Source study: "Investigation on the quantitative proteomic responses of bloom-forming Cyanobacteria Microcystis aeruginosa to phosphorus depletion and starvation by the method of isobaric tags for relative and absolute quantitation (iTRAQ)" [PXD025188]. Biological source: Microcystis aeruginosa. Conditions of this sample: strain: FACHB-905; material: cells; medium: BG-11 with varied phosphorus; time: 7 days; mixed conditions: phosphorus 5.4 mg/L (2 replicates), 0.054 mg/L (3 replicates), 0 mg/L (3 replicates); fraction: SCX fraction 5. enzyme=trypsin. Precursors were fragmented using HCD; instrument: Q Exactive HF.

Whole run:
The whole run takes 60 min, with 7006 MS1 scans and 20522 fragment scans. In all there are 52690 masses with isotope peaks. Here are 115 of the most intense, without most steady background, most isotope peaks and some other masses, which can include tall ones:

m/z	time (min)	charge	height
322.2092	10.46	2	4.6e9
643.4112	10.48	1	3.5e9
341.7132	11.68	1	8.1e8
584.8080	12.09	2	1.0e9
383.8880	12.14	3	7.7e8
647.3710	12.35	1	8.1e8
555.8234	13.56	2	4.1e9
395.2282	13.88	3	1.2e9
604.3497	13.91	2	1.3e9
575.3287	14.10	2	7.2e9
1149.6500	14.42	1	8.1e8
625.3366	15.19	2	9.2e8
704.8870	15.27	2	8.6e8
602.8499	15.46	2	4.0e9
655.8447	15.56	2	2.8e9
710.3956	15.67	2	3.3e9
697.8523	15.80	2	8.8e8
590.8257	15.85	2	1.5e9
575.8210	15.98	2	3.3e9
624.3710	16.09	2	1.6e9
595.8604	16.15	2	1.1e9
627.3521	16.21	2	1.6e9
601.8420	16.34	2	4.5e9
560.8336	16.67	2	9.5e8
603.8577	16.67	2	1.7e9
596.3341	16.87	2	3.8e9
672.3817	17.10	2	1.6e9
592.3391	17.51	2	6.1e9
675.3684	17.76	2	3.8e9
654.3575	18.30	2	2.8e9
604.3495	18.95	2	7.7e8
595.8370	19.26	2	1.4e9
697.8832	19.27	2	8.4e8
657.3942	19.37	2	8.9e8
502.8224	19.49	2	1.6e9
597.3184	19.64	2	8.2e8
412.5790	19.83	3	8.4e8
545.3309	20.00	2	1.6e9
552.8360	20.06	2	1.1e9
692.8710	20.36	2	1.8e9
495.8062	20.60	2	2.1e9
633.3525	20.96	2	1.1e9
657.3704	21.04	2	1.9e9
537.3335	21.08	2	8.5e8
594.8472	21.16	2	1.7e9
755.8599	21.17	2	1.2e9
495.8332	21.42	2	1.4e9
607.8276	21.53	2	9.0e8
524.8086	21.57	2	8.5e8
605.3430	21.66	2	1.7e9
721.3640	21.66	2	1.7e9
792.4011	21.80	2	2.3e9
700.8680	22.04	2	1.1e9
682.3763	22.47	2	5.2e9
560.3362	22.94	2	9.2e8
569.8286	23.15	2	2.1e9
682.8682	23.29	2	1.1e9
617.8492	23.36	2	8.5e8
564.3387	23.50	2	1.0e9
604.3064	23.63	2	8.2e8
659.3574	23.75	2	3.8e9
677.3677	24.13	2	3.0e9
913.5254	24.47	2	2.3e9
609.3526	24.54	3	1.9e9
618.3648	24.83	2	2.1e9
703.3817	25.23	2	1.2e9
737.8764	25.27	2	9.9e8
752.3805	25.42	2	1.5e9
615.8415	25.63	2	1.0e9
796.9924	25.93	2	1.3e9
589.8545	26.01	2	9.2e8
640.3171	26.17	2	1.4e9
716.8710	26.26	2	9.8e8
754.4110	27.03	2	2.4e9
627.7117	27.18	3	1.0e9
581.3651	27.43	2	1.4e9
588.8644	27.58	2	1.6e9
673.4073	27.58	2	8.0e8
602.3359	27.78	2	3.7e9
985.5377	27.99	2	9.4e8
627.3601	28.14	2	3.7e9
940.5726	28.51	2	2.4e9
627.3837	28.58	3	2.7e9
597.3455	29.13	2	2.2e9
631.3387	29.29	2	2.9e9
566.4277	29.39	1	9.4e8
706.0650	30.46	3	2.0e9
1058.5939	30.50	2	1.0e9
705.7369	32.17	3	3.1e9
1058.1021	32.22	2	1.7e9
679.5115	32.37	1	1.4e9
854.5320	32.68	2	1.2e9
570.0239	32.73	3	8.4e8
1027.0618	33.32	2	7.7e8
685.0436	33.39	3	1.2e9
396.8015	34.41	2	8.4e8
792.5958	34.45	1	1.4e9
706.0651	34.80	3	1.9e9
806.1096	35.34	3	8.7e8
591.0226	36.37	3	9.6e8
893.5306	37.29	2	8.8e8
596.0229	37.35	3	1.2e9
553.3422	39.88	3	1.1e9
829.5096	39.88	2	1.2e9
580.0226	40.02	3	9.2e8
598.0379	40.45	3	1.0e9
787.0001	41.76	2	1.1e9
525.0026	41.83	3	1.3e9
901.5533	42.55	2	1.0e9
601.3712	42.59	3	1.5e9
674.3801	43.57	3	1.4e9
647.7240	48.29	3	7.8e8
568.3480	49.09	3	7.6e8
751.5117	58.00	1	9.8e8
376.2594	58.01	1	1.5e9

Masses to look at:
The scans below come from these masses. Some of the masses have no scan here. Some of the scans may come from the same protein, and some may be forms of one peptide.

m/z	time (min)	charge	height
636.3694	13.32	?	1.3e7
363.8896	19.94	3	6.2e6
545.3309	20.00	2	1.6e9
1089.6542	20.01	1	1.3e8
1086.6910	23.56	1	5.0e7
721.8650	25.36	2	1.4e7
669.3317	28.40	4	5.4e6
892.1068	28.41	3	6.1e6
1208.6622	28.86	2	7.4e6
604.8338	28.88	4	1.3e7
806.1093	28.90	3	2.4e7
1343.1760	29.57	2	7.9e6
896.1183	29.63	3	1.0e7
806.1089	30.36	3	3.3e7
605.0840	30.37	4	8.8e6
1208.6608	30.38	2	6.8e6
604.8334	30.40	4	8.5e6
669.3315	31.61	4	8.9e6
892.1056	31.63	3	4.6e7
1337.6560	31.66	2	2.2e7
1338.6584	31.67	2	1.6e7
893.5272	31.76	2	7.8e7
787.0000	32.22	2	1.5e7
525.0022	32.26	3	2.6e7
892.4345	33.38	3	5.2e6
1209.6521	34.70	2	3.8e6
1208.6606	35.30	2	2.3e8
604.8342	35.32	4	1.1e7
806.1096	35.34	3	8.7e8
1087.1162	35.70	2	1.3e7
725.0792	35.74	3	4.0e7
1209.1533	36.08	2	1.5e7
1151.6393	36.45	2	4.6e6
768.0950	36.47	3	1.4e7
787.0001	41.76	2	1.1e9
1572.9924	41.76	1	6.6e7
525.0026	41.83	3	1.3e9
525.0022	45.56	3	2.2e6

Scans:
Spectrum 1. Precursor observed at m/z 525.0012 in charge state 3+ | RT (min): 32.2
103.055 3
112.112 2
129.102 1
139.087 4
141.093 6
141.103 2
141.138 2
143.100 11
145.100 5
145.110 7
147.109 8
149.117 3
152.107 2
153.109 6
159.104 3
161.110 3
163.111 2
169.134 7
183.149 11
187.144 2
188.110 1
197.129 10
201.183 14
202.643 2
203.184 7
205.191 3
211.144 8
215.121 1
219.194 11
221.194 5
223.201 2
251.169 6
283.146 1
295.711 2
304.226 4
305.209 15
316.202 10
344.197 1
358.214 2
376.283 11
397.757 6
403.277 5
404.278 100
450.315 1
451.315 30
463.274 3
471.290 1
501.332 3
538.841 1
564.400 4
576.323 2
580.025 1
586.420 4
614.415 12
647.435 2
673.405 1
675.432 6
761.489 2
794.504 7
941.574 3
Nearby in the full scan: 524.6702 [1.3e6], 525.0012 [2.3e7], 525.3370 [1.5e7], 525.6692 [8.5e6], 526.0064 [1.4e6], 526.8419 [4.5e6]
Ion assignments: 451.315 is y1, 564.400 is y2, 404.278 is b1, 501.332 is b2, 614.415 is b3, 761.489 is b4, 647.435 is y3-H2O, 794.504 is y4-H2O, 397.757 is y4-H2O^2+, 941.574 is y5-H2O, 471.290 is y5-H2O^2+, 376.283 is a1, 586.420 is a3, 183.149 is internal PL-CO, 211.144 is internal PL, 358.214 is internal PLF, 305.209 is cleaved tag
Shortlist:
1. (itraq8)-VPLFFTIK(itraq8)	99%
Source protein: Photosystem II extrinsic protein O (psbO, B0JTE4)

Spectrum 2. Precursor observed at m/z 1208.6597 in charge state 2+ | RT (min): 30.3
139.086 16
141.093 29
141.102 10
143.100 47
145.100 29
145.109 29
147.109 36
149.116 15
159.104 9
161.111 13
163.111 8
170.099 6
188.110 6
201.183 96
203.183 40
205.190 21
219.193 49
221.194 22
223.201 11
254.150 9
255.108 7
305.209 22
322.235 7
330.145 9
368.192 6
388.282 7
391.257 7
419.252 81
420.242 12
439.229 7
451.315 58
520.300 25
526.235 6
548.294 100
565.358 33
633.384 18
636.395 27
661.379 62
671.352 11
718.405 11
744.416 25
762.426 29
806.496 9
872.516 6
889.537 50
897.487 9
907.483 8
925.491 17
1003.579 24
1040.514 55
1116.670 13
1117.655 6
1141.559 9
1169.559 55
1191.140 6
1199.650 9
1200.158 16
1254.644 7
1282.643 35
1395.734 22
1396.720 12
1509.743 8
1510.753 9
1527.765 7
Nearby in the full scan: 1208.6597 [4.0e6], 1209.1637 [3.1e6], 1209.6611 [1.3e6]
Ion assignments: 451.315 is y1, 565.358 is y2, 636.395 is y3, 806.496 is y5, 419.252 is b1, 548.294 is b2, 661.379 is b3, 762.426 is b4, 925.491 is b5, 1040.514 is b6, 1169.559 is b7, 1282.643 is b8, 1395.734 is b9, 1509.743 is b10, 889.537 is y6-H2O, 1003.579 is y7-H2O, 1116.670 is y8-H2O, 1117.655 is y8-NH3, 744.416 is b4-H2O, 907.483 is b5-H2O, 391.257 is a1, 520.300 is a2, 633.384 is a3, 1141.559 is a7, 1254.644 is a8, 1199.650 is parent-H2O^2+, 1200.158 is parent-NH3^2+, 305.209 is cleaved tag, 1510.753 is b10 iso1
Shortlist:
1. (itraq8)-NELTYDEILNTGLANK(itraq8)	99%
Source protein: Photosystem II extrinsic protein O (psbO, B0JTE4)

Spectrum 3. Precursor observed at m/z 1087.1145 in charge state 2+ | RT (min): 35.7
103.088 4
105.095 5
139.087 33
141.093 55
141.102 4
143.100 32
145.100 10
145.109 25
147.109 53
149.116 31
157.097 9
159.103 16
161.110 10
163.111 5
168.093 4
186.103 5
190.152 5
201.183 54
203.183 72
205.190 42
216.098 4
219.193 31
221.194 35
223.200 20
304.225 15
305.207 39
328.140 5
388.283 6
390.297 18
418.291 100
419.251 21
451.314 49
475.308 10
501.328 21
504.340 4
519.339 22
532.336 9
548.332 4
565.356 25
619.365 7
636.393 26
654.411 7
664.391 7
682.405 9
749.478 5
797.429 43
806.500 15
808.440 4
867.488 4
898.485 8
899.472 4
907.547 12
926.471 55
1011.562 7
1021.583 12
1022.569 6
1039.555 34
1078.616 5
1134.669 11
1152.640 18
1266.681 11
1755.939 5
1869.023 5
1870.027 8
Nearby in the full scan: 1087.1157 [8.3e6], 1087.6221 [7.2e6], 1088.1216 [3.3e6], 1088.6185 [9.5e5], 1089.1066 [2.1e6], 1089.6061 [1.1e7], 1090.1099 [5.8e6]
Against scan 2, this peptide measures about 243.09 Da lighter. Recurring here: scan 2's y1, y2, y3 and y5. Moved by the same mass: scan 2's b3 to 418.291 (b1 here), b4 to 519.339 (b2 here), b5 to 682.405 (b3 here), b6 to 797.429 (b4 here), b7 to 926.471 (b5 here).
Ion assignments: 451.314 is y1, 565.356 is y2, 636.393 is y3, 749.478 is y4, 806.500 is y5, 907.547 is y6, 1021.583 is y7, 1134.669 is y8, 1755.939 is y13, 418.291 is b1, 519.339 is b2, 682.405 is b3, 797.429 is b4, 926.471 is b5, 1039.555 is b6, 1152.640 is b7, 1266.681 is b8, 548.332 is y2-NH3, 619.365 is y3-NH3, 501.328 is b2-H2O, 664.391 is b3-H2O, 390.297 is a1, 654.411 is a3, 1011.562 is a6, 216.098 is internal NT
Shortlist:
1. (itraq8)-LTYDEILNTGLANK(itraq8)	99%
Source protein: Photosystem II extrinsic protein O (psbO, B0JTE4)

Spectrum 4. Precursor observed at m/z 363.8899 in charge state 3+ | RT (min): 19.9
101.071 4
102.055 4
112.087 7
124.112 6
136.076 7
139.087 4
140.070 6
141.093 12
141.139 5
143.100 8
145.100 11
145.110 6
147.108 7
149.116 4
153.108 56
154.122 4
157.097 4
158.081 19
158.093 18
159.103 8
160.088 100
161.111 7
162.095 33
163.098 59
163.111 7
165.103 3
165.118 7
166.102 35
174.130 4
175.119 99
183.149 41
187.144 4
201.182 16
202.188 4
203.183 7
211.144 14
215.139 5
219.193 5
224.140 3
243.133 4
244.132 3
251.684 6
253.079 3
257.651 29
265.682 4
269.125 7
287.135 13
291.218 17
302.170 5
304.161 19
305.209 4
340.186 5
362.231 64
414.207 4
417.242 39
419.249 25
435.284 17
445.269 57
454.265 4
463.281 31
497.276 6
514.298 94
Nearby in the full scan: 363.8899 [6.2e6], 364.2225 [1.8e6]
Ion assignments: 175.119 is y1, 304.161 is y2, 417.242 is y3, 514.298 is y4, 257.651 is y4^2+, 362.231 is b1, 463.281 is b2, 158.093 is y1-NH3, 287.135 is y2-NH3, 497.276 is y4-NH3, 445.269 is b2-H2O, 435.284 is a2, 183.149 is internal LP-CO, 187.144 is internal TL-CO, 211.144 is internal LP, 215.139 is internal TL, 243.133 is internal LE, 340.186 is internal PLE, 102.055 is immonium E, 112.087 is immonium R-NH3, 305.209 is cleaved tag
Shortlist:
1. (itraq8)-GTLPLER	99%
Source protein: Photosystem II extrinsic protein O (psbO, B0JTE4)

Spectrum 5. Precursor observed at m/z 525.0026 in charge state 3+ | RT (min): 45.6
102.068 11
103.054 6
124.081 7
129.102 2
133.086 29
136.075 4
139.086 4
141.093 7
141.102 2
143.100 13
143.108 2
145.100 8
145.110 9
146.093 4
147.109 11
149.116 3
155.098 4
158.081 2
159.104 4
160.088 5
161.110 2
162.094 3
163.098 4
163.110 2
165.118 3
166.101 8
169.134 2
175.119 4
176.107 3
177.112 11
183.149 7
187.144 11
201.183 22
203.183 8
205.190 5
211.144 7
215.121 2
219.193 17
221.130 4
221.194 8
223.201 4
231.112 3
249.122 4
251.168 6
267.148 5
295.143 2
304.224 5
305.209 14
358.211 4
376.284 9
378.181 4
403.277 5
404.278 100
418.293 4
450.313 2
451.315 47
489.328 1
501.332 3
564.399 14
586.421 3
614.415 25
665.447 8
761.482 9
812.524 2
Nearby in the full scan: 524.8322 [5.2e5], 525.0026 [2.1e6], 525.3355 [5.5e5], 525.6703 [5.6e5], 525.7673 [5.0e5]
The same precursor as scan 1, but 13 min later. The peaks in common include that scan's b1, b2, b3, b4, y1 and y2.
Ion assignments: 451.315 is y1, 564.399 is y2, 665.447 is y3, 404.278 is b1, 501.332 is b2, 614.415 is b3, 761.482 is b4, 376.284 is a1, 586.421 is a3, 183.149 is internal PL-CO, 211.144 is internal PL, 231.112 is internal FT-H2O, 249.122 is internal FT, 267.148 is internal FF-CO, 295.143 is internal FF, 358.211 is internal PLF, 305.209 is cleaved tag
Shortlist:
1. (itraq8)-VPLFFTIK(itraq8)	99%
Source protein: Photosystem II extrinsic protein O (psbO, B0JTE4)

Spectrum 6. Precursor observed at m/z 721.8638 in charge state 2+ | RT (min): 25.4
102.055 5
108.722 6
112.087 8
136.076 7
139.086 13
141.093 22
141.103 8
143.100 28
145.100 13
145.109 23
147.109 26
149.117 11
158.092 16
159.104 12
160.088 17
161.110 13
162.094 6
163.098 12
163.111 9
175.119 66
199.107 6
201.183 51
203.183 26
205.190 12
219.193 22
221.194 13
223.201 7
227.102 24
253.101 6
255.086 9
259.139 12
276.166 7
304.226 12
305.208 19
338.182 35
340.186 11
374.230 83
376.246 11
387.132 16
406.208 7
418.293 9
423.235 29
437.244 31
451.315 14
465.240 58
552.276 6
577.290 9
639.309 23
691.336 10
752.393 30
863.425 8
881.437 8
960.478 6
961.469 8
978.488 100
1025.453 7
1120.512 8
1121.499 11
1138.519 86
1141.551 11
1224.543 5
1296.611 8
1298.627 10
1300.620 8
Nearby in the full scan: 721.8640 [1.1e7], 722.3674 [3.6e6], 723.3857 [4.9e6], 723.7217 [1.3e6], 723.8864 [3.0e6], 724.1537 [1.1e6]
Ion assignments: 175.119 is y1, 276.166 is y2, 423.235 is y3, 552.276 is y4, 639.309 is y5, 752.393 is y6, 881.437 is y7, 978.488 is y8, 465.240 is b1, 691.336 is b3, 158.092 is y1-NH3, 259.139 is y2-NH3, 406.208 is y3-NH3, 863.425 is y7-H2O, 960.478 is y8-H2O, 961.469 is y8-NH3, 437.244 is a1, 340.186 is internal PQ(deam)I, 102.055 is immonium E, 112.087 is immonium R-NH3
Shortlist:
1. (itraq8)-C(cam)PQ(deam)ISEFTR	98%
Source protein: Photosystem II extrinsic protein O (psbO, B0JTE4)

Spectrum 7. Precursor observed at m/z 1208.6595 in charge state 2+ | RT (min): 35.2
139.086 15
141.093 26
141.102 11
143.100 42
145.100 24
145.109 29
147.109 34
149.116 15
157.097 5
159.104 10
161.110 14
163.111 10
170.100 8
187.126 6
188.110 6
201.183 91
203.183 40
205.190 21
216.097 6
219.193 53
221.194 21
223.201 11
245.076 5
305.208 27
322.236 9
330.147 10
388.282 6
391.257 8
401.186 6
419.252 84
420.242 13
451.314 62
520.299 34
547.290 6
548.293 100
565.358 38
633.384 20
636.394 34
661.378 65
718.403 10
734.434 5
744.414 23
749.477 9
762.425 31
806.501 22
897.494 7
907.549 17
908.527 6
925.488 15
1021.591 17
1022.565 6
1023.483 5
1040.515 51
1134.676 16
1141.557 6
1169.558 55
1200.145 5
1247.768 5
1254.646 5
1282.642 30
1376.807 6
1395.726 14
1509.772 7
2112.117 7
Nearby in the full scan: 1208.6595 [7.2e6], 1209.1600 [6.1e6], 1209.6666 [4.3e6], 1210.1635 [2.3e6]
Same precursor as scan 2, but 5 min later. Shared peaks include that scan's b7, b8, b9, b10, y1, y2, y3 and y5.
Ion assignments: 451.314 is y1, 565.358 is y2, 636.394 is y3, 749.477 is y4, 806.501 is y5, 907.549 is y6, 1021.591 is y7, 1134.676 is y8, 1247.768 is y9, 1376.807 is y10, 419.252 is b1, 548.293 is b2, 661.378 is b3, 762.425 is b4, 925.488 is b5, 1040.515 is b6, 1169.558 is b7, 1282.642 is b8, 1395.726 is b9, 1509.772 is b10, 744.414 is b4-H2O, 1023.483 is b6-NH3, 391.257 is a1, 520.299 is a2, 633.384 is a3, 734.434 is a4, 897.494 is a5, 1141.557 is a7, 1254.646 is a8, 1200.145 is parent-NH3^2+, 216.097 is internal NT, 245.076 is internal DE, 305.208 is cleaved tag
Shortlist:
1. (itraq8)-NELTYDEILNTGLANK(itraq8)	99%
Source protein: Photosystem II extrinsic protein O (psbO, B0JTE4)

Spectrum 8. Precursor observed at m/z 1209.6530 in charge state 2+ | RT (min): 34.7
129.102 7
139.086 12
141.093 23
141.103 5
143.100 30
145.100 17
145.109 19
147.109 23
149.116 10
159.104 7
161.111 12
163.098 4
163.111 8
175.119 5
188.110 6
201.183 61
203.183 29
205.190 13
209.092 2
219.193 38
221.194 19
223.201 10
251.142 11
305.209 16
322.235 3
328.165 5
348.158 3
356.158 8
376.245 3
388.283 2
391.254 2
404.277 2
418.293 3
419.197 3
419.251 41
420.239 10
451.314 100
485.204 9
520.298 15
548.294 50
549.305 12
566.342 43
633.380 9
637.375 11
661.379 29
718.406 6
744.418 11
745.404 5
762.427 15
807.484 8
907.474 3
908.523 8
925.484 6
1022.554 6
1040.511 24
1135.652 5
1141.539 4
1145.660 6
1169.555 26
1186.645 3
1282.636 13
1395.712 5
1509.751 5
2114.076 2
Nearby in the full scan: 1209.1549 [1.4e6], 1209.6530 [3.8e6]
Ion assignments: 451.314 is y1, 566.342 is y2, 637.375 is y3, 807.484 is y5, 908.523 is y6, 1022.554 is y7, 1135.652 is y8, 419.251 is b1, 548.294 is b2, 661.379 is b3, 762.427 is b4, 925.484 is b5, 1040.511 is b6, 1169.555 is b7, 1282.636 is b8, 1395.712 is b9, 1509.751 is b10, 549.305 is y2-NH3, 744.418 is b4-H2O, 745.404 is b4-NH3, 907.474 is b5-H2O, 391.254 is a1, 520.298 is a2, 633.380 is a3, 305.209 is cleaved tag
Shortlist:
1. (itraq8)-NELTYDEILNTGLAN(deam)K(itraq8) as its M+1 isotope	90%
Source protein: Photosystem II extrinsic protein O (psbO, B0JTE4)

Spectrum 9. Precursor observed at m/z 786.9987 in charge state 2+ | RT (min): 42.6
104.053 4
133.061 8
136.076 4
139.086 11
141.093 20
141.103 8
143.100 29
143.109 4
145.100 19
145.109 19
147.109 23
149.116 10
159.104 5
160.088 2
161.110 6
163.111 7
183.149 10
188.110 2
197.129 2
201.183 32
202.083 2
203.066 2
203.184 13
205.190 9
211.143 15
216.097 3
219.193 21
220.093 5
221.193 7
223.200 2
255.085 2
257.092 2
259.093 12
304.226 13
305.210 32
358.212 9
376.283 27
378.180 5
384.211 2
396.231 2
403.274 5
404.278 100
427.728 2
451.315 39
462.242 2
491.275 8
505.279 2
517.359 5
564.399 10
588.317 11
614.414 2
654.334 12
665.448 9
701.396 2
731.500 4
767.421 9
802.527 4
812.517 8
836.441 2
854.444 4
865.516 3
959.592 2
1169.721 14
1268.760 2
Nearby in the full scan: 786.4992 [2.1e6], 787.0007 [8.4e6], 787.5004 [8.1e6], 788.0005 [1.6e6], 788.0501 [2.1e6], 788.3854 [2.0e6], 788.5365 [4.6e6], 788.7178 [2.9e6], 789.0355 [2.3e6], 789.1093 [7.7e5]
The same neutral mass as scan 1, at another charge, but 10 min later. Recurring here: that scan's b1, b3, y1 and y2.
Ion assignments: 451.315 is y1, 564.399 is y2, 665.448 is y3, 812.517 is y4, 959.592 is y5, 1169.721 is y7, 404.278 is b1, 614.414 is b3, 376.283 is a1, 358.212 is internal PLF, 505.279 is internal PLFF, 305.210 is cleaved tag
Shortlist:
1. (itraq8)-VPLFFTIK(itraq8)	99%
Source protein: Photosystem II extrinsic protein O (psbO, B0JTE4)

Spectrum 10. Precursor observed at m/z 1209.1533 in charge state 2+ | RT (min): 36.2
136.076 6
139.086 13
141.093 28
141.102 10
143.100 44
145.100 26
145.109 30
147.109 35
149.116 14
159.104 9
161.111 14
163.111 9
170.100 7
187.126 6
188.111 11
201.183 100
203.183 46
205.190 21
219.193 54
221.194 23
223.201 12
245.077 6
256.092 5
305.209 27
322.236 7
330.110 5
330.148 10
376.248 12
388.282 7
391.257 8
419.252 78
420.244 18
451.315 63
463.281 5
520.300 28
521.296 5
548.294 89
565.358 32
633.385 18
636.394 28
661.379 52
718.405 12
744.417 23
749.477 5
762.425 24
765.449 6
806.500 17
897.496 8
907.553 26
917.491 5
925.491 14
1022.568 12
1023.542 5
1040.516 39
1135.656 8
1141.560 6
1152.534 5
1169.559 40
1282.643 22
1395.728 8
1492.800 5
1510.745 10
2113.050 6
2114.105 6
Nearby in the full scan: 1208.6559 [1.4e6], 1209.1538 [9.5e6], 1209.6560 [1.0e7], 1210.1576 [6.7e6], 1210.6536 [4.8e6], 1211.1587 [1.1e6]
Compared with scan 2, the neutral mass is about 0.99 Da heavier. Shared peaks include that scan's b6, b7, b8, b9, y1, y2, y3 and y5. Moved by the same mass: that scan's b10 to 1510.745.
Ion assignments: 451.315 is y1, 565.358 is y2, 636.394 is y3, 749.477 is y4, 806.500 is y5, 907.553 is y6, 1022.568 is y7, 1135.656 is y8, 1492.800 is y11, 419.252 is b1, 548.294 is b2, 661.379 is b3, 762.425 is b4, 925.491 is b5, 1040.516 is b6, 1169.559 is b7, 1282.643 is b8, 1395.728 is b9, 1510.745 is b10, 744.417 is b4-H2O, 1152.534 is b7-NH3, 391.257 is a1, 520.300 is a2, 633.385 is a3, 897.496 is a5, 1141.560 is a7, 245.077 is internal DE, 136.076 is immonium Y, 305.209 is cleaved tag
Shortlist:
1. (itraq8)-NELTYDEILN(deam)TGLANK(itraq8)	99%
Source protein: Photosystem II extrinsic protein O (psbO, B0JTE4)

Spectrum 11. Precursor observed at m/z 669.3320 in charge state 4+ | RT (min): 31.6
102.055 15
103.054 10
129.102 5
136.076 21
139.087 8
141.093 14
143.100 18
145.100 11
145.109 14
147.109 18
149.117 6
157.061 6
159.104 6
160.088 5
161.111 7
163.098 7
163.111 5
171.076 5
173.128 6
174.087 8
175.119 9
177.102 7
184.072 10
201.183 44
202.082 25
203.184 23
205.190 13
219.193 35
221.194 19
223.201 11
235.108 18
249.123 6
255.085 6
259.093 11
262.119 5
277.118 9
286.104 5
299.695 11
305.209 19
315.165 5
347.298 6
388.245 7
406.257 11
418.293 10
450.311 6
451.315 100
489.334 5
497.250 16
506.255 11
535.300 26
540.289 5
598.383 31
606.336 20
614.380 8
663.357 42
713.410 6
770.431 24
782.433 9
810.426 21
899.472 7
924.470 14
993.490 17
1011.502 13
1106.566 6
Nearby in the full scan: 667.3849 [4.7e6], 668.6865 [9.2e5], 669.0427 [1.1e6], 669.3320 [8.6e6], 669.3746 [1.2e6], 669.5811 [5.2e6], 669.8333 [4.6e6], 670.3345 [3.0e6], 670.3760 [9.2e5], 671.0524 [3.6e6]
Ion assignments: 451.315 is y1, 598.383 is y2, 299.695 is y2^2+, 713.410 is y3, 770.431 is y4, 899.472 is y5, 406.257 is b1, 535.300 is b2, 606.336 is b3, 663.357 is b4, 810.426 is b5, 924.470 is b6, 1011.502 is b7, 993.490 is b7-H2O, 1106.566 is b8-H2O, 782.433 is a5, 315.165 is internal NSI, 102.055 is immonium E, 305.209 is cleaved tag
Shortlist:
1. (itraq8)-TEAGFNSINSSTDFEGDFK(itraq8)	99%
Source protein: Photosystem II extrinsic protein O (psbO, B0JTE4)

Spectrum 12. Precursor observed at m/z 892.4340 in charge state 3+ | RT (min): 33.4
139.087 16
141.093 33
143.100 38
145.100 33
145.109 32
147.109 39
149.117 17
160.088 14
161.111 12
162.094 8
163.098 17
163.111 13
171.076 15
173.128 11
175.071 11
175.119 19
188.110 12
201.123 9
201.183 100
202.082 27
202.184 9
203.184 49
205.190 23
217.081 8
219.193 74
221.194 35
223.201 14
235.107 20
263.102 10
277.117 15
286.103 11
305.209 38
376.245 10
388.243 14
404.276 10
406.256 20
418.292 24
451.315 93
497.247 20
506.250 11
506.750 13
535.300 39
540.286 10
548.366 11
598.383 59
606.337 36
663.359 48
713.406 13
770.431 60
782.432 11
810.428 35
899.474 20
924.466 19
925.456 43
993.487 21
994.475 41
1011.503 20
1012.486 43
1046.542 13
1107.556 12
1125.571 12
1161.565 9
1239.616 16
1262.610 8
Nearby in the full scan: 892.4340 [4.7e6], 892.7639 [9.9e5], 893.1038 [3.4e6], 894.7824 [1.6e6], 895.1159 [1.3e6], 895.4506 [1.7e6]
Relative to scan 11, this peptide measures about 0.98 Da heavier. Shared peaks include that scan's b3, b4, b5, y1, y2, y3, y4 and y5. Moved by the same mass: that scan's b6 to 925.456, b7 to 1012.486.
Ion assignments: 451.315 is y1, 598.383 is y2, 713.406 is y3, 770.431 is y4, 899.474 is y5, 1046.542 is y6, 1161.565 is y7, 1262.610 is y8, 406.256 is b1, 535.300 is b2, 606.337 is b3, 663.359 is b4, 810.428 is b5, 925.456 is b6, 1012.486 is b7, 1125.571 is b8, 1239.616 is b9, 994.475 is b7-H2O, 1107.556 is b8-H2O, 782.432 is a5, 305.209 is cleaved tag
Shortlist:
1. (itraq8)-TEAGFN(deam)SINSSTDFEGDFK(itraq8)	90%
2. (itraq8)-TEAGFNSIN(deam)SSTDFEGDFK(itraq8)	5%
The doubt is over which residue is modified.
Source protein: Photosystem II extrinsic protein O (psbO, B0JTE4)

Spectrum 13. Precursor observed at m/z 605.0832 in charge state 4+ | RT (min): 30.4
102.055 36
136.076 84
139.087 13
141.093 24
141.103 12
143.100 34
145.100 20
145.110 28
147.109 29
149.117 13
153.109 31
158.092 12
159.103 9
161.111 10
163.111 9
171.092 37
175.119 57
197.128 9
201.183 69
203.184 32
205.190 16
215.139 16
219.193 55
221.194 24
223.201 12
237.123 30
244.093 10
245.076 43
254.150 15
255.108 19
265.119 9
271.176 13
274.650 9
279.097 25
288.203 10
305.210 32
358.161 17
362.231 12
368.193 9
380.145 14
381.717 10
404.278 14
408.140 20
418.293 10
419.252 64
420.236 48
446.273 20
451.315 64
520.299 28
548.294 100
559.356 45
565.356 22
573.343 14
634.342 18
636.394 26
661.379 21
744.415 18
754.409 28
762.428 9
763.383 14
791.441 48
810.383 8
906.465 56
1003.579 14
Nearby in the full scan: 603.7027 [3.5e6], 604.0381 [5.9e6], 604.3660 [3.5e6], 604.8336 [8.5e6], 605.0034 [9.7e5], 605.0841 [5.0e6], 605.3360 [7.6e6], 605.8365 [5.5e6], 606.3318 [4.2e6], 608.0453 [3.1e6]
Ion assignments: 451.315 is y1, 565.356 is y2, 636.394 is y3, 419.252 is b1, 548.294 is b2, 661.379 is b3, 762.428 is b4, 1003.579 is y7-H2O, 744.415 is b4-H2O, 520.299 is a2, 358.161 is internal DEI, 380.145 is internal TYD, 408.140 is internal YDE, 102.055 is immonium E, 136.076 is immonium Y, 305.210 is cleaved tag
Shortlist:
1. (itraq8)-NELTYDEILNTGLANK(itraq8) as its M+1 isotope	85%
Source protein: Photosystem II extrinsic protein O (psbO, B0JTE4)

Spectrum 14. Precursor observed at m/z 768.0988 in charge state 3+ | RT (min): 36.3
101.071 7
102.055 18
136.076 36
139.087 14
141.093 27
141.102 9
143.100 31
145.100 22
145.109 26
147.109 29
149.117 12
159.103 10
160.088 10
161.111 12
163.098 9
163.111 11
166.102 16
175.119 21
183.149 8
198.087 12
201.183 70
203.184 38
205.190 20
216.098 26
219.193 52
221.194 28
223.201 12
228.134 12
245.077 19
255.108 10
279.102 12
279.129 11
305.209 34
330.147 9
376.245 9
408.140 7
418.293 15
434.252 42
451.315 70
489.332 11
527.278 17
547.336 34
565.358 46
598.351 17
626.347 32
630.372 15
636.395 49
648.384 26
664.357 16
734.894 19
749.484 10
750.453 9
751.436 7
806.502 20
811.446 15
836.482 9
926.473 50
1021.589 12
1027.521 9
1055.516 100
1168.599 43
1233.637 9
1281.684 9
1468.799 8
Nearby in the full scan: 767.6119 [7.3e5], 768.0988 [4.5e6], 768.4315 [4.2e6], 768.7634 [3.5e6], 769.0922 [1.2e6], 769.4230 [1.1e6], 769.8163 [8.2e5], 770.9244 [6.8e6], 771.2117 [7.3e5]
Compared with scan 7, this peptide measures about 114.03 Da lighter. The peaks in common include scan 7's y1, y2, y3, y4, y5 and y7. Shifted by that mass: scan 7's b2 to 434.252 (b1 here), b3 to 547.336 (b2 here), b4 to 648.384 (b3 here), b5 to 811.446 (b4 here), b6 to 926.473 (b5 here).
Ion assignments: 451.315 is y1, 565.358 is y2, 636.395 is y3, 749.484 is y4, 806.502 is y5, 1021.589 is y7, 434.252 is b1, 547.336 is b2, 648.384 is b3, 811.446 is b4, 926.473 is b5, 1055.516 is b6, 1168.599 is b7, 1281.684 is b8, 630.372 is b3-H2O, 1027.521 is a6, 198.087 is internal NT-H2O, 216.098 is internal NT, 228.134 is internal LN, 245.077 is internal DE, 408.140 is internal YDE, 102.055 is immonium E, 136.076 is immonium Y, 305.209 is cleaved tag
Shortlist:
1. (itraq8)-ELTYDEILNTGLANK(itraq8)	99%
Source protein: Photosystem II extrinsic protein O (psbO, B0JTE4)

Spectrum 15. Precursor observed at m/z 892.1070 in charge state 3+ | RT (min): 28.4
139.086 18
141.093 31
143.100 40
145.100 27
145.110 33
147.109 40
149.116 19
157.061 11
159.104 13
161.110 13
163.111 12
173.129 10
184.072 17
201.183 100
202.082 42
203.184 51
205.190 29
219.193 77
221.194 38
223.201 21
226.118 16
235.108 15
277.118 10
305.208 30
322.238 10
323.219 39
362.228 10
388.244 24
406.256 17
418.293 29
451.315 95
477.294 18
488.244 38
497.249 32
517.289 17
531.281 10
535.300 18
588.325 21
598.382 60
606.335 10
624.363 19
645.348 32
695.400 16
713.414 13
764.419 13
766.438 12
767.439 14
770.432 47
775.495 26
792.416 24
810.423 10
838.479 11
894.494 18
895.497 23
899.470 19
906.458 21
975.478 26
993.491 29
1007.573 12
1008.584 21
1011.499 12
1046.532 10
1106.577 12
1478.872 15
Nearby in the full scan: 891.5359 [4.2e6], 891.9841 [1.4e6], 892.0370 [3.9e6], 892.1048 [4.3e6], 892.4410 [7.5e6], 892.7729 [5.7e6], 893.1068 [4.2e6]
Same neutral mass as scan 11, at another charge, but 3 min earlier. Recurring here: that scan's b3, b5, b7, y1, y2, y3, y4 and y5.
Ion assignments: 451.315 is y1, 598.382 is y2, 713.414 is y3, 770.432 is y4, 899.470 is y5, 1046.532 is y6, 406.256 is b1, 535.300 is b2, 606.335 is b3, 810.423 is b5, 1011.499 is b7, 695.400 is y3-H2O, 517.289 is b2-H2O, 588.325 is b3-H2O, 645.348 is b4-H2O, 792.416 is b5-H2O, 906.458 is b6-H2O, 993.491 is b7-H2O, 1106.577 is b8-H2O, 305.208 is cleaved tag
Shortlist:
1. (itraq8)-TEAGFNSINSSTDFEGDFK(itraq8)	99%
Source protein: Photosystem II extrinsic protein O (psbO, B0JTE4)

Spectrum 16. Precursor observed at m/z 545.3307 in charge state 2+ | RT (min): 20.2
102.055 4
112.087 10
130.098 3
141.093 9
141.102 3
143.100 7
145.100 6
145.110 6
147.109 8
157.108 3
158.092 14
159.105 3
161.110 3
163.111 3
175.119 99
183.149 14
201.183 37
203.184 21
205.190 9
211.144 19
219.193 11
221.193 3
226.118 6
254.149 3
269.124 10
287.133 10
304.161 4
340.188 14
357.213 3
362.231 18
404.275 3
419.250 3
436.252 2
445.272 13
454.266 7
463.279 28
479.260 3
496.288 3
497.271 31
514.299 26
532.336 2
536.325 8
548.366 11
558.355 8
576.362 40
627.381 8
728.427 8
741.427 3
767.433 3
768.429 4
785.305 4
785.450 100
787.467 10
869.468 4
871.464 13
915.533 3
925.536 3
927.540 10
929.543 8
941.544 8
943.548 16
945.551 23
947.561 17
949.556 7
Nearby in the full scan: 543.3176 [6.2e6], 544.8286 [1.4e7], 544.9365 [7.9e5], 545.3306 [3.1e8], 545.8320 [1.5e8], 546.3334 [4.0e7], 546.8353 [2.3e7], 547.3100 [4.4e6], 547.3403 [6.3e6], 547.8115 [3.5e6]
Same neutral mass as scan 4, at another charge and at about the same time. Shared peaks include that scan's b1, b2, y1, y2 and y4.
Ion assignments: 175.119 is y1, 304.161 is y2, 514.299 is y4, 627.381 is y5, 728.427 is y6, 362.231 is b1, 463.279 is b2, 576.362 is b3, 915.533 is b6, 157.108 is y1-H2O, 158.092 is y1-NH3, 287.133 is y2-NH3, 496.288 is y4-H2O, 497.271 is y4-NH3, 445.272 is b2-H2O, 558.355 is b3-H2O, 548.366 is a3, 536.325 is parent-H2O^2+, 183.149 is internal LP-CO, 211.144 is internal LP, 340.188 is internal PLE, 102.055 is immonium E, 112.087 is immonium R-NH3
Shortlist:
1. (itraq8)-GTLPLER	98%
Source protein: Photosystem II extrinsic protein O (psbO, B0JTE4)

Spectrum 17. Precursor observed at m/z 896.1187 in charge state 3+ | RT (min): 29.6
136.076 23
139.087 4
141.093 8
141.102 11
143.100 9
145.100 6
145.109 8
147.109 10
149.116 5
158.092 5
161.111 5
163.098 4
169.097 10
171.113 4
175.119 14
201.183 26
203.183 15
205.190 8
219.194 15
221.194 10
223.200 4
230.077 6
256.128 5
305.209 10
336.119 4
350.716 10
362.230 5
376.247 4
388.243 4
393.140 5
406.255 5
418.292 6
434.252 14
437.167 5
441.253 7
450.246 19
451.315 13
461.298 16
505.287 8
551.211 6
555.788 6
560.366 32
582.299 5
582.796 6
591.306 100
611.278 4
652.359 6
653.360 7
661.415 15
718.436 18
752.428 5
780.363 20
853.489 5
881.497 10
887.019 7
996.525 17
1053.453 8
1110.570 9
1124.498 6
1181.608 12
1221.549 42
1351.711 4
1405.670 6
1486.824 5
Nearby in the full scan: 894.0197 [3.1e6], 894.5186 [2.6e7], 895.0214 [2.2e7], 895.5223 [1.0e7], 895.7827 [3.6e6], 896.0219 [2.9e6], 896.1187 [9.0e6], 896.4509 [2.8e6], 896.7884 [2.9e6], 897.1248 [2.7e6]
Ion assignments: 175.119 is y1, 450.246 is y3, 780.363 is y6, 1053.453 is y9, 1124.498 is y10, 1221.549 is y11, 611.278 is y11^2+, 1405.670 is y13, 362.230 is b1, 461.298 is b2, 560.366 is b3, 661.415 is b4, 718.436 is b5, 881.497 is b6, 996.525 is b7, 1110.570 is b8, 1181.608 is b9, 1351.711 is b11, 158.092 is y1-NH3, 141.102 is internal PA-CO, 169.097 is internal PA, 171.113 is internal AV, 230.077 is internal DN, 256.128 is internal PAS, 336.119 is internal GYD, 393.140 is internal YDN, 437.167 is internal TGYD, 136.076 is immonium Y, 305.209 is cleaved tag
Shortlist:
1. (itraq8)-GVVTGYDNAVALPASADSQDFQR as its M+1 isotope	99%
Source protein: Photosystem II extrinsic protein O (psbO, B0JTE4)

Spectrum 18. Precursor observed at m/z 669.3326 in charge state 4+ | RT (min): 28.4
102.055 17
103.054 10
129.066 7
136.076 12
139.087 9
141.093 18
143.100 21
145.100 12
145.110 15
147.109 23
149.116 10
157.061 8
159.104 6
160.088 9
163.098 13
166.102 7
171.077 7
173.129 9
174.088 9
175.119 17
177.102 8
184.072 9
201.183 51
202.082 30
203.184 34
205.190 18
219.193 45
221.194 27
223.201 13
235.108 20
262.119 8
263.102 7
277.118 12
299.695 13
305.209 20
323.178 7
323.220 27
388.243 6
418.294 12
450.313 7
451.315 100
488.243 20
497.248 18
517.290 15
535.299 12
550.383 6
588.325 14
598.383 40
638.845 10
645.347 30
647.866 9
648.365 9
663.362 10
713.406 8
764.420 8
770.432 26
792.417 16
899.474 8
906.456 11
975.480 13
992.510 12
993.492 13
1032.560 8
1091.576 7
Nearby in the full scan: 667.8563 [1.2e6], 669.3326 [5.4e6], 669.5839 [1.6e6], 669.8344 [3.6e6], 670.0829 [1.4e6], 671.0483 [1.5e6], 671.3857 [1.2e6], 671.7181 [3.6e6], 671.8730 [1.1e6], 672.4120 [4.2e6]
Same neutral mass as scan 15, in a different charge state and at about the same time. The peaks in common include that scan's b2, y1, y2, y3, y4 and y5.
Ion assignments: 451.315 is y1, 598.383 is y2, 299.695 is y2^2+, 713.406 is y3, 770.432 is y4, 899.474 is y5, 535.299 is b2, 663.362 is b4, 517.290 is b2-H2O, 588.325 is b3-H2O, 645.347 is b4-H2O, 792.417 is b5-H2O, 906.456 is b6-H2O, 993.492 is b7-H2O, 102.055 is immonium E, 305.209 is cleaved tag
Shortlist:
1. (itraq8)-TEAGFNSINSSTDFEGDFK(itraq8)	85%
Source protein: Photosystem II extrinsic protein O (psbO, B0JTE4)

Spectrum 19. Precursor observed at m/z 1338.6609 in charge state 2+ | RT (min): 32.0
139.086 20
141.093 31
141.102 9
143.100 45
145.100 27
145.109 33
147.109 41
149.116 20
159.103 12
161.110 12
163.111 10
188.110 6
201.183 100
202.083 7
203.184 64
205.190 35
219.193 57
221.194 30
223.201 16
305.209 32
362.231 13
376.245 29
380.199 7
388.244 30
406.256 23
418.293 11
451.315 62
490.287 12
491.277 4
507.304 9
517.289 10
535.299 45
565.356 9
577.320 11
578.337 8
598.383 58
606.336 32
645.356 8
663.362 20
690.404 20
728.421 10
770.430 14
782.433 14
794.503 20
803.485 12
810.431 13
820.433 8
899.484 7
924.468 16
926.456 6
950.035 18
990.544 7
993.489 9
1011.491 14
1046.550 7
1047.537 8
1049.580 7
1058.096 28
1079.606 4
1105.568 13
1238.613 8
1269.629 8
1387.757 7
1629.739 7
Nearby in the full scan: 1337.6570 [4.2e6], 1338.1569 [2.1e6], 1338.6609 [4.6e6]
Ion assignments: 451.315 is y1, 598.383 is y2, 770.430 is y4, 899.484 is y5, 1046.550 is y6, 406.256 is b1, 535.299 is b2, 606.336 is b3, 663.362 is b4, 810.431 is b5, 924.468 is b6, 1011.491 is b7, 1238.613 is b9, 517.289 is b2-H2O, 645.356 is b4-H2O, 993.489 is b7-H2O, 507.304 is a2, 578.337 is a3, 782.433 is a5, 305.209 is cleaved tag
Shortlist:
1. (itraq8)-TEAGFNSINSSTDFEGDFK(itraq8) as its M+2 isotope	98%
Source protein: Photosystem II extrinsic protein O (psbO, B0JTE4)

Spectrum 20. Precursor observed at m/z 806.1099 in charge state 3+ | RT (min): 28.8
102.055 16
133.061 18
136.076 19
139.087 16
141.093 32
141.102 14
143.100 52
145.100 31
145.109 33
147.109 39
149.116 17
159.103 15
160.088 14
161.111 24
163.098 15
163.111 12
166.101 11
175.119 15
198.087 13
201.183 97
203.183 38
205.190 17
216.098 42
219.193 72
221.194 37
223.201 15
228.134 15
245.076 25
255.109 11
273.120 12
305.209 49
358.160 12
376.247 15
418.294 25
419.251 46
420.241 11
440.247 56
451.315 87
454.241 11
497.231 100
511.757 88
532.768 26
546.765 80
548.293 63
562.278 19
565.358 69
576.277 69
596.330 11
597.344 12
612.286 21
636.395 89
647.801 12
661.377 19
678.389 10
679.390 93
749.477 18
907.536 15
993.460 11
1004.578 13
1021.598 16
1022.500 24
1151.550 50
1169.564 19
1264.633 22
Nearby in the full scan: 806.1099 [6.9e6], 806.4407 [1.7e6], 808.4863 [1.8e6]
The same neutral mass as scan 2, in a different charge state, but 2 min earlier. The peaks in common include scan 2's b1, b2, b3, b7, y1, y2 and y3.
Ion assignments: 451.315 is y1, 565.358 is y2, 636.395 is y3, 749.477 is y4, 907.536 is y6, 1021.598 is y7, 419.251 is b1, 548.293 is b2, 661.377 is b3, 1169.564 is b7, 1004.578 is y7-NH3, 1022.500 is b6-H2O, 1151.550 is b7-H2O, 1264.633 is b8-H2O, 255.109 is internal NTG-H2O, 273.120 is internal NTG, 358.160 is internal DEI, 102.055 is immonium E, 136.076 is immonium Y, 305.209 is cleaved tag
Shortlist:
1. (itraq8)-NELTYDEILNTGLANK(itraq8)	99%
Source protein: Photosystem II extrinsic protein O (psbO, B0JTE4)

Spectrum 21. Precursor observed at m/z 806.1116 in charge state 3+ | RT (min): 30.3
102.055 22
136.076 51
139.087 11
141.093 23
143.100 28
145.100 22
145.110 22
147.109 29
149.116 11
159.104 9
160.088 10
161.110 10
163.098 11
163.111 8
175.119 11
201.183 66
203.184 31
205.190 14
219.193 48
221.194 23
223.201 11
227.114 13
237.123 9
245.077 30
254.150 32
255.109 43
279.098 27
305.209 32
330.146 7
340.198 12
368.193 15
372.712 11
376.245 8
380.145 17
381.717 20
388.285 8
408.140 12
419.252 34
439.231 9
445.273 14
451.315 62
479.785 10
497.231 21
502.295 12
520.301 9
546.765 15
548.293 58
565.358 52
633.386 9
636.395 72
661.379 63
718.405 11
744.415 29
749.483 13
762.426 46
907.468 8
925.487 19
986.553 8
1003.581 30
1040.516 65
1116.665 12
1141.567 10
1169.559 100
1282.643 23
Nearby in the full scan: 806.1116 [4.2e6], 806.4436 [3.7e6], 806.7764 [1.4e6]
The same precursor as scan 20. The peaks in common include that scan's b1, b2, b3, b7, y1, y2, y3 and y4.
Ion assignments: 451.315 is y1, 565.358 is y2, 636.395 is y3, 749.483 is y4, 419.252 is b1, 548.293 is b2, 661.379 is b3, 762.426 is b4, 925.487 is b5, 1040.516 is b6, 1169.559 is b7, 1282.643 is b8, 445.273 is y6-H2O^2+, 1003.581 is y7-H2O, 502.295 is y7-H2O^2+, 1116.665 is y8-H2O, 744.415 is b4-H2O, 907.468 is b5-H2O, 520.301 is a2, 633.386 is a3, 1141.567 is a7, 245.077 is internal DE, 279.098 is internal YD, 380.145 is internal TYD, 408.140 is internal YDE, 102.055 is immonium E, 136.076 is immonium Y, 305.209 is cleaved tag
Shortlist:
1. (itraq8)-NELTYDEILNTGLANK(itraq8)	99%
Source protein: Photosystem II extrinsic protein O (psbO, B0JTE4)

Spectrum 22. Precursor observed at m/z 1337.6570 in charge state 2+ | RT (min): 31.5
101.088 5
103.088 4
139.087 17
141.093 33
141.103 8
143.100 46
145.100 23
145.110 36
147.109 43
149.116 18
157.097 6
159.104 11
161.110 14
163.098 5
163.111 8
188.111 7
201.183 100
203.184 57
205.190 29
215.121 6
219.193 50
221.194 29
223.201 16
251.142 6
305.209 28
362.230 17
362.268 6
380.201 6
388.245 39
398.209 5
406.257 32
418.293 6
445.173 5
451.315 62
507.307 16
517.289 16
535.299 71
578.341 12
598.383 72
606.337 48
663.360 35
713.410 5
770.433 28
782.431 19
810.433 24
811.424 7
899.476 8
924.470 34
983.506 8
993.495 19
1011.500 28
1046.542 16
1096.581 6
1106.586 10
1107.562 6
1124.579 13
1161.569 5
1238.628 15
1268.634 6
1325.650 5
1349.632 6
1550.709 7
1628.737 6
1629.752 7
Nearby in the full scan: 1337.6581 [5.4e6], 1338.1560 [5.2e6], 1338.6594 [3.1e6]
Same neutral mass as scan 15, in a different charge state, but 3 min later. Shared peaks include scan 15's b5, b7, y1, y2, y3, y4, y5 and y6.
Ion assignments: 451.315 is y1, 598.383 is y2, 713.410 is y3, 770.433 is y4, 899.476 is y5, 1046.542 is y6, 1161.569 is y7, 1349.632 is y9, 1550.709 is y11, 406.257 is b1, 535.299 is b2, 606.337 is b3, 663.360 is b4, 810.433 is b5, 924.470 is b6, 1011.500 is b7, 1124.579 is b8, 1238.628 is b9, 1325.650 is b10, 517.289 is b2-H2O, 993.495 is b7-H2O, 1106.586 is b8-H2O, 1107.562 is b8-NH3, 507.307 is a2, 578.341 is a3, 782.431 is a5, 983.506 is a7, 305.209 is cleaved tag
Shortlist:
1. (itraq8)-TEAGFNSINSSTDFEGDFK(itraq8)	99%
Source protein: Photosystem II extrinsic protein O (psbO, B0JTE4)

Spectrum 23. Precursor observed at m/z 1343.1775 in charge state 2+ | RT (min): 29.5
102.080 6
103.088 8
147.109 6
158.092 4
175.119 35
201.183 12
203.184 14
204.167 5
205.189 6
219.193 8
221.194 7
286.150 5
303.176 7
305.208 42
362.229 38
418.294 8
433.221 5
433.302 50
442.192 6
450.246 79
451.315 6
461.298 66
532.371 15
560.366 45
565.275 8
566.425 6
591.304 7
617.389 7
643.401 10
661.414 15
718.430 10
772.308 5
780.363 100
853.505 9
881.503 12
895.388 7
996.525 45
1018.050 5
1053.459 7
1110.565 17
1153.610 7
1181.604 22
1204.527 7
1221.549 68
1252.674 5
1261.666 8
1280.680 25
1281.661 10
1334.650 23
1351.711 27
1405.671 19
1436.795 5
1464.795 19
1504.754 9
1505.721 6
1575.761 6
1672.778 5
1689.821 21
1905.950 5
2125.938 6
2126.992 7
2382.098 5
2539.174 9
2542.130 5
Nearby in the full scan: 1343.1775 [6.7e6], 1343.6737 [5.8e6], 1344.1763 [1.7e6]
Ion assignments: 175.119 is y1, 303.176 is y2, 450.246 is y3, 565.275 is y4, 780.363 is y6, 895.388 is y7, 1053.459 is y9, 1221.549 is y11, 1334.650 is y12, 1405.671 is y13, 1504.754 is y14, 1575.761 is y15, 1689.821 is y16, 2125.938 is y20, 362.229 is b1, 461.298 is b2, 560.366 is b3, 661.414 is b4, 718.430 is b5, 881.503 is b6, 996.525 is b7, 1110.565 is b8, 1181.604 is b9, 1280.680 is b10, 1351.711 is b11, 1464.795 is b12, 1905.950 is b17, 158.092 is y1-NH3, 286.150 is y2-NH3, 433.221 is y3-NH3, 1204.527 is y11-NH3, 1672.778 is y16-NH3, 643.401 is b4-H2O, 433.302 is a2, 532.371 is a3, 853.505 is a6, 1153.610 is a9, 1252.674 is a10, 1436.795 is a12, 442.192 is internal PASAD
Shortlist:
1. (itraq8)-GVVTGYDNAVALPASADSQDFQR	99%
Source protein: Photosystem II extrinsic protein O (psbO, B0JTE4)

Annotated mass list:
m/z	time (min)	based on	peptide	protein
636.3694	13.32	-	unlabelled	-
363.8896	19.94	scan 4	(itraq8)-GTLPLER	psbO
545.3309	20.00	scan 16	(itraq8)-GTLPLER	psbO
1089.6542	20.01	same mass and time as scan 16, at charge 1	(itraq8)-GTLPLER	psbO
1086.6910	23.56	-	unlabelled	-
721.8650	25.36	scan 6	(itraq8)-C(cam)PQ(deam)ISEFTR	psbO
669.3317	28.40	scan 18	(itraq8)-TEAGFNSINSSTDFEGDFK(itraq8)	psbO
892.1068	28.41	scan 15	(itraq8)-TEAGFNSINSSTDFEGDFK(itraq8)	psbO
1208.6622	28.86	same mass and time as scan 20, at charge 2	(itraq8)-NELTYDEILNTGLANK(itraq8)	psbO
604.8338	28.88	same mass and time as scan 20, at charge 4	(itraq8)-NELTYDEILNTGLANK(itraq8)	psbO
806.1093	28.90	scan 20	(itraq8)-NELTYDEILNTGLANK(itraq8)	psbO
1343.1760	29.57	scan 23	(itraq8)-GVVTGYDNAVALPASADSQDFQR	psbO
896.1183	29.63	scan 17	(itraq8)-GVVTGYDNAVALPASADSQDFQR as its M+1 isotope	psbO
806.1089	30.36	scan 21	(itraq8)-NELTYDEILNTGLANK(itraq8)	psbO
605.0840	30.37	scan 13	(itraq8)-NELTYDEILNTGLANK(itraq8) as its M+1 isotope	psbO
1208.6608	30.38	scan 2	(itraq8)-NELTYDEILNTGLANK(itraq8)	psbO
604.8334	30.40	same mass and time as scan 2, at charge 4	(itraq8)-NELTYDEILNTGLANK(itraq8)	psbO
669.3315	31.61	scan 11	(itraq8)-TEAGFNSINSSTDFEGDFK(itraq8)	psbO
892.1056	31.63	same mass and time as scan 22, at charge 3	(itraq8)-TEAGFNSINSSTDFEGDFK(itraq8)	psbO
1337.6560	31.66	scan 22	(itraq8)-TEAGFNSINSSTDFEGDFK(itraq8)	psbO
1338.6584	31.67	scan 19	(itraq8)-TEAGFNSINSSTDFEGDFK(itraq8) as its M+2 isotope	psbO
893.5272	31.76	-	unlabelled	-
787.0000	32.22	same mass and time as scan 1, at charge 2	(itraq8)-VPLFFTIK(itraq8)	psbO
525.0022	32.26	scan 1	(itraq8)-VPLFFTIK(itraq8)	psbO
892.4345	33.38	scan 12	(itraq8)-TEAGFN(deam)SINSSTDFEGDFK(itraq8) (site uncertain)	psbO
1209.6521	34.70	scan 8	(itraq8)-NELTYDEILNTGLAN(deam)K(itraq8) as its M+1 isotope	psbO
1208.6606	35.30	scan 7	(itraq8)-NELTYDEILNTGLANK(itraq8)	psbO
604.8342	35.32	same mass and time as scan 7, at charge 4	(itraq8)-NELTYDEILNTGLANK(itraq8)	psbO
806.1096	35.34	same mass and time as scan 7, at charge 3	(itraq8)-NELTYDEILNTGLANK(itraq8)	psbO
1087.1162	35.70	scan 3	(itraq8)-LTYDEILNTGLANK(itraq8)	psbO
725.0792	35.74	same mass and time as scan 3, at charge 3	(itraq8)-LTYDEILNTGLANK(itraq8)	psbO
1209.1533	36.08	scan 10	(itraq8)-NELTYDEILN(deam)TGLANK(itraq8)	psbO
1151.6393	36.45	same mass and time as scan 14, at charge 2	(itraq8)-ELTYDEILNTGLANK(itraq8)	psbO
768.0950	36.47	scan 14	(itraq8)-ELTYDEILNTGLANK(itraq8)	psbO
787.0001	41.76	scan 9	(itraq8)-VPLFFTIK(itraq8)	psbO
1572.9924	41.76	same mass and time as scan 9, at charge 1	(itraq8)-VPLFFTIK(itraq8)	psbO
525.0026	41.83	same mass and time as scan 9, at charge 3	(itraq8)-VPLFFTIK(itraq8)	psbO
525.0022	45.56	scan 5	(itraq8)-VPLFFTIK(itraq8)	psbO

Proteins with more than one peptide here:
- Scans 1, 2, 3, 4, 5, 6, 7, 8, 9, 10, 11, 12, 13, 14, 15, 16, 17, 18, 19, 20, 21, 22 and 23: 8 peptides of Photosystem II extrinsic protein O (psbO, B0JTE4). These scans cover residues 32-63, 145-152, 158-176 and 192-214 of its 277 residues.